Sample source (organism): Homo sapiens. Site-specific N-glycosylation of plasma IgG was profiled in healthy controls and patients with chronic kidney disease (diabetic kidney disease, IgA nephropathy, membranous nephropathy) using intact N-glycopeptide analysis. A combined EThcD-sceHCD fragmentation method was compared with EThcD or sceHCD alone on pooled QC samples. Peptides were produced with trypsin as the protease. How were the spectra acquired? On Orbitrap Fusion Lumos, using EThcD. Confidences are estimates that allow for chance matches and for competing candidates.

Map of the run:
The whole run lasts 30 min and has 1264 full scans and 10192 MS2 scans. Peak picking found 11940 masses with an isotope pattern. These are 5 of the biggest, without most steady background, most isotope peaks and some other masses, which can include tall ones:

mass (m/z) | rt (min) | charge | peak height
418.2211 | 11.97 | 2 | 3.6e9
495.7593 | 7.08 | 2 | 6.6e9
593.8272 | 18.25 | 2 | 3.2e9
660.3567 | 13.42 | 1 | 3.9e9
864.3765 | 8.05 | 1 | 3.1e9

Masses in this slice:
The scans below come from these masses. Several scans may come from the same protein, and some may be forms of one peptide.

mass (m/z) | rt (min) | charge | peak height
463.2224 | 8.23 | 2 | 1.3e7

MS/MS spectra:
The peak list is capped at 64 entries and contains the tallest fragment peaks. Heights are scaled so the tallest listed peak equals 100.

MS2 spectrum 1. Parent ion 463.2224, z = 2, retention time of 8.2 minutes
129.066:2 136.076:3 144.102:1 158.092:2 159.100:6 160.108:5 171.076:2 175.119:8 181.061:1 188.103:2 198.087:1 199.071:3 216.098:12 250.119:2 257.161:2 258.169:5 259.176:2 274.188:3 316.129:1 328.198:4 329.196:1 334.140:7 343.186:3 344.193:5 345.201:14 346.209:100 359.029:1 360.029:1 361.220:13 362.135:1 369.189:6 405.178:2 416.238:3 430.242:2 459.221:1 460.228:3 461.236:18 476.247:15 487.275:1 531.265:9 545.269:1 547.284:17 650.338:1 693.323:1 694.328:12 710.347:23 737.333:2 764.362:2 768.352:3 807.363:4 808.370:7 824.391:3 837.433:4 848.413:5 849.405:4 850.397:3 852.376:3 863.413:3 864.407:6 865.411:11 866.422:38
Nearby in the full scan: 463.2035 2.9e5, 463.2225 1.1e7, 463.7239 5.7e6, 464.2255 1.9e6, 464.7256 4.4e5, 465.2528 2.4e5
Identified fragments: 136.076 imm. Y; 158.092 y1-NH3; 159.100 z1; 175.119 y1; 188.103 a2; 198.087 b2-H2O; 199.071 b2-NH3; 216.098 b2; 257.161 y2-NH3; 258.169 z2; 259.176 z2+H; 274.188 y2; 344.193 y3-NH3; 345.201 z3; 346.209 z3+H; 361.220 y3; 362.135 b3-NH3; 416.238 z4; 531.265 z5; 547.284 y5; 693.323 y6-NH3; 694.328 z6; 710.347 y6; 768.352 c7
Match: SQYDASVR
Probability: 99%
Not ruled out: none
Protein: Coiled-coil domain-containing protein 150 (CCDC150, Q8NCX0)

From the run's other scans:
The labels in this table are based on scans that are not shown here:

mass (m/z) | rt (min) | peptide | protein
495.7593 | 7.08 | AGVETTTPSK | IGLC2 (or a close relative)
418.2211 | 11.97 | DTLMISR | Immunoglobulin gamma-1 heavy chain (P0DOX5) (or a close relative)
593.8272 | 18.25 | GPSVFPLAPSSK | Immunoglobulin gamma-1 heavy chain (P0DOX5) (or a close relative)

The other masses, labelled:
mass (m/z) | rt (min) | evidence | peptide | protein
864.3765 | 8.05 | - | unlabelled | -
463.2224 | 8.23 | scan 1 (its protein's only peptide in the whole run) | SQYDASVR | CCDC150 (rests on one peptide)
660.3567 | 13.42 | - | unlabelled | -